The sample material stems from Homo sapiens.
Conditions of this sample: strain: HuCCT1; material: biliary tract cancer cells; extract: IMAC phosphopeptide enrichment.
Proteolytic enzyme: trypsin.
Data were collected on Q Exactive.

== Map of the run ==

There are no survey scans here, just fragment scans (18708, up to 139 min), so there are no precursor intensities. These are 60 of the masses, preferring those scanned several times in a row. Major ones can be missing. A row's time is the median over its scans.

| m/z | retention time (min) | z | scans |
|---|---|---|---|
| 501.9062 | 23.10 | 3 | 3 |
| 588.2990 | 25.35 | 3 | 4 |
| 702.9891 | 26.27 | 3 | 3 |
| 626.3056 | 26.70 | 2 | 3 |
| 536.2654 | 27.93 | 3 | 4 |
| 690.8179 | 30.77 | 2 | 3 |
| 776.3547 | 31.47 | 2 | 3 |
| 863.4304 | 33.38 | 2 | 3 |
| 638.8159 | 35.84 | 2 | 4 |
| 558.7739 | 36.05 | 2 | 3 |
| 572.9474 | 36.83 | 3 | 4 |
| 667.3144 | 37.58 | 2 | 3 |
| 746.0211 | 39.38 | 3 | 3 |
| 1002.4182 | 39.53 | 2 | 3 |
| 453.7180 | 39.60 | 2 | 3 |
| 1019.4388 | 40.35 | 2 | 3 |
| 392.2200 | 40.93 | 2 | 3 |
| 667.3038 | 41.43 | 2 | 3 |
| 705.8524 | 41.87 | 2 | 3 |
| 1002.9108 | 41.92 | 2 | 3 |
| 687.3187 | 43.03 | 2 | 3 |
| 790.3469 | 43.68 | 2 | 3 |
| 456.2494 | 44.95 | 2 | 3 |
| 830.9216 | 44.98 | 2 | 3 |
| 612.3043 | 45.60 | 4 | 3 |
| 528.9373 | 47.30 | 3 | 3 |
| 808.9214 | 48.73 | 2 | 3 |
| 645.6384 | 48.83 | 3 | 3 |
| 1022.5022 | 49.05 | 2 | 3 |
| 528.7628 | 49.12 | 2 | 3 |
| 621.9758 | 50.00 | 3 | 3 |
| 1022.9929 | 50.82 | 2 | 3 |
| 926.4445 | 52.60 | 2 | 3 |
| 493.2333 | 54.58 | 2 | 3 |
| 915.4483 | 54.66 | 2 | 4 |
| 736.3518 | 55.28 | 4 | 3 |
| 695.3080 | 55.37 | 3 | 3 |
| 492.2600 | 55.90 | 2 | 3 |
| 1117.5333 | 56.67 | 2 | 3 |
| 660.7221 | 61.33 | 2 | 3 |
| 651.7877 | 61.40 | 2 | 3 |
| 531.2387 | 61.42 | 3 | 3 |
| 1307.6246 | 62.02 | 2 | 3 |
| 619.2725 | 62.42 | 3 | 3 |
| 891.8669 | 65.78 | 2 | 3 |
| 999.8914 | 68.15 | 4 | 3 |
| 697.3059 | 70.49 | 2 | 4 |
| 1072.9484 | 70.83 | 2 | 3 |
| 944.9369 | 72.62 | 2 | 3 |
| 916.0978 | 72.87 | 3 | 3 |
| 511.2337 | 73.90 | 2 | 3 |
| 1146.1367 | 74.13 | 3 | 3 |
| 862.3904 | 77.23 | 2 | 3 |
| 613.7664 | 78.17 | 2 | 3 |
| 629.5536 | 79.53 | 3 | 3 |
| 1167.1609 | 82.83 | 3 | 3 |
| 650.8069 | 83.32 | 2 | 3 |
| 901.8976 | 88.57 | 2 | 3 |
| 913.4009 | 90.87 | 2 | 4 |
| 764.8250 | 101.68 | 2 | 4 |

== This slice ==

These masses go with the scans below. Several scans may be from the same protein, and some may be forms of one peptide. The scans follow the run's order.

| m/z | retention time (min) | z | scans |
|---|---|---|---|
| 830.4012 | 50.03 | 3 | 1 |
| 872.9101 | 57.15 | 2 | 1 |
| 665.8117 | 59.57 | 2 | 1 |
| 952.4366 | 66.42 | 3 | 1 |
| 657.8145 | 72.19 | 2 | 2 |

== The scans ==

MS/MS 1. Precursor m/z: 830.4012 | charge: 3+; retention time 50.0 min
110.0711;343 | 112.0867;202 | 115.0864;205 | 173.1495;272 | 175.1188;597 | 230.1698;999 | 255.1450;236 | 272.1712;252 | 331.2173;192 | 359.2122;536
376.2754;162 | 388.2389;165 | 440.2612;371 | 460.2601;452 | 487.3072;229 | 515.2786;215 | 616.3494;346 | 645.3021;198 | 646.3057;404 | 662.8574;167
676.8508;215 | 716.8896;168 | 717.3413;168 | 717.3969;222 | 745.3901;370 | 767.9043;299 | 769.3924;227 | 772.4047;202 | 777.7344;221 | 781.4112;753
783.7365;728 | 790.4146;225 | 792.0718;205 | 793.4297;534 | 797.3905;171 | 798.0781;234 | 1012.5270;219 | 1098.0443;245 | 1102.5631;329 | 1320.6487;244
Interpreted peaks: 230.1698 = tag ion, 175.1188 = y1, 460.2601 = y3, 745.3901 = b5, 616.3494 = b4, 767.9043 = b12-H3PO4^2, 487.3072 = b3, 717.3969 = a5, 1012.5270 = b7-NH3, 676.8508 = b10^2, 515.2786 = b7^2, 112.0867 = imm R-NH3, 388.2389 = b2
Peptide: [TMT6plex]-GTVEEQRPPELS[Phospho]PGAGDRER (probable)

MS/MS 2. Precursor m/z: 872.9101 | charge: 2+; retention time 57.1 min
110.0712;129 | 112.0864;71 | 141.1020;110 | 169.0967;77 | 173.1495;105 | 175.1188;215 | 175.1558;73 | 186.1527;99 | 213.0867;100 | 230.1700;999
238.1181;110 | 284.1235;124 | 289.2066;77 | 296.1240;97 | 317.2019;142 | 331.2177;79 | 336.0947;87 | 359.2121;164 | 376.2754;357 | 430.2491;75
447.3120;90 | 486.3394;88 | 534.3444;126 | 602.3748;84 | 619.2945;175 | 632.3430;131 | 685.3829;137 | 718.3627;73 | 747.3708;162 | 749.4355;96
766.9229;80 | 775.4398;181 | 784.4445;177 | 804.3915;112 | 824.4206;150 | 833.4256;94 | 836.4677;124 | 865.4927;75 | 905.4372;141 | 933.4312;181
Interpreted peaks: 230.1700 = tag ion, 376.2754 = y1, 619.2945 = b3, 359.2121 = b1, 602.3748 = y3, 331.2177 = a1, 718.3627 = b4
Peptide: [TMT6plex]-EMEVEES[Phospho]PEK[TMT6plex] (confident)

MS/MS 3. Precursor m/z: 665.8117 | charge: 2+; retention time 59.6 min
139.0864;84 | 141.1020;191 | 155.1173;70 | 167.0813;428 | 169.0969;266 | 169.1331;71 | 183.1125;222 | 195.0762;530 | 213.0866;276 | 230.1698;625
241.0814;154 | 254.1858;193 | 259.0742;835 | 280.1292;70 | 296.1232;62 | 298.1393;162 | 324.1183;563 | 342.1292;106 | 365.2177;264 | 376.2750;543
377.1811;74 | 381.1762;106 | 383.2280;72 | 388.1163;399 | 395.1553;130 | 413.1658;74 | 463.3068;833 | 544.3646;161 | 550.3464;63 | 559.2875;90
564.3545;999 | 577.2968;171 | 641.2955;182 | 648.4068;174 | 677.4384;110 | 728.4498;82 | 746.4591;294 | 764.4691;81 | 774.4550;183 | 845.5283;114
Interpreted peaks: 259.0742 = b2-H3PO4, 463.3068 = y2, 230.1698 = tag ion, 376.2750 = y1, 550.3464 = y3
Peptide: [Acetyl]-M[Oxidation]S[Phospho]VDPLSSK[TMT6plex] (probable); alternatively [Acetyl]-M[Oxidation]SVDPLS[Phospho]SK[TMT6plex] (unlikely)
The peaks do not settle the modification site.

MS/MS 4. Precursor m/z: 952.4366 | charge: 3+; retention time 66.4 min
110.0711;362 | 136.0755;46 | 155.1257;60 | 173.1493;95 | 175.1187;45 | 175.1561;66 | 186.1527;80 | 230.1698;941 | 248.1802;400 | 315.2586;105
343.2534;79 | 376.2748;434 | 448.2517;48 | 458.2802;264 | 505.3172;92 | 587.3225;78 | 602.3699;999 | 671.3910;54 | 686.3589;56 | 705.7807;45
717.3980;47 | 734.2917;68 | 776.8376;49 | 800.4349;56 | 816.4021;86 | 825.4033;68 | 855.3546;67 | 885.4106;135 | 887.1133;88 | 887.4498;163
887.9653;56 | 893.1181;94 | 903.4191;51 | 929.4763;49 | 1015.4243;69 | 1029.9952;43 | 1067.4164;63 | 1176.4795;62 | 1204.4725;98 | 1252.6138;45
Interpreted peaks: 602.3699 = y3, 230.1698 = tag ion, 376.2748 = y1, 458.2802 = b2, 885.4106 = b6-H3PO4, 315.2586 = a1, 505.3172 = y2, 816.4021 = b10-H3PO4^2, 343.2534 = b1, 587.3225 = b3, 887.9653 = y11-H3PO4^2, 686.3589 = b8-H3PO4^2, 800.4349 = y5-H3PO4, 671.3910 = y4-H3PO4, 929.4763 = y6-H3PO4
Peptide: [TMT6plex]-IDENS[Phospho]DK[TMT6plex]EMEVEES[Phospho]PEK[TMT6plex] (confident)

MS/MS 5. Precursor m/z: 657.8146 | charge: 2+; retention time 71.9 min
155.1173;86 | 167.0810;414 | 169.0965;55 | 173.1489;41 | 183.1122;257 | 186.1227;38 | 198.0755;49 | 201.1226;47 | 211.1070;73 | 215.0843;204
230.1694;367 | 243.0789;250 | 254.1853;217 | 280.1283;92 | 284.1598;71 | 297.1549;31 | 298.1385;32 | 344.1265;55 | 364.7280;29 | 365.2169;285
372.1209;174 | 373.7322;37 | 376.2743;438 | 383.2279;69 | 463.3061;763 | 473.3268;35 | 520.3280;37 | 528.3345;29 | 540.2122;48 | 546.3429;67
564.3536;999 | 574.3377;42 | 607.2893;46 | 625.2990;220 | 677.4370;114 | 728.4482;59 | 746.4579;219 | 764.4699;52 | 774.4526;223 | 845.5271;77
Interpreted peaks: 463.3061 = y2, 376.2743 = y1, 230.1694 = tag ion, 243.0789 = b2-H3PO4
Peptide: [Acetyl]-MS[Phospho]VDPLSSK[TMT6plex] (possible); alternatively [Acetyl]-MSVDPLS[Phospho]SK[TMT6plex] (possible)
The peaks do not settle the modification site.

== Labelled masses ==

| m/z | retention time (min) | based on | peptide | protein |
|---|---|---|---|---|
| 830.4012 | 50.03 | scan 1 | [TMT6plex]-GTVEEQRPPELS[Phospho]PGAGDRER | LRCH4 |
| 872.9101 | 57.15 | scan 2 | [TMT6plex]-EMEVEES[Phospho]PEK[TMT6plex] | FNBP4 |
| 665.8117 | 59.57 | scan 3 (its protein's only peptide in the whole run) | [Acetyl]-M[Oxidation]S[Phospho]VDPLSSK[TMT6plex] (site uncertain) | MAFF (rests on one peptide) |
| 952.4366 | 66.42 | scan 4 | [TMT6plex]-IDENS[Phospho]DK[TMT6plex]EMEVEES[Phospho]PEK[TMT6plex] | FNBP4 |
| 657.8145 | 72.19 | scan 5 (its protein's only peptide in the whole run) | [Acetyl]-MS[Phospho]VDPLSSK[TMT6plex] (site uncertain) | MAFF (rests on one peptide) |

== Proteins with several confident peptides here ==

- Scans 2 and 4: 2 peptides of Formin-binding protein 4 (FNBP4, Q8N3X1). These scans cover residues 495-511 of its 1017 residues.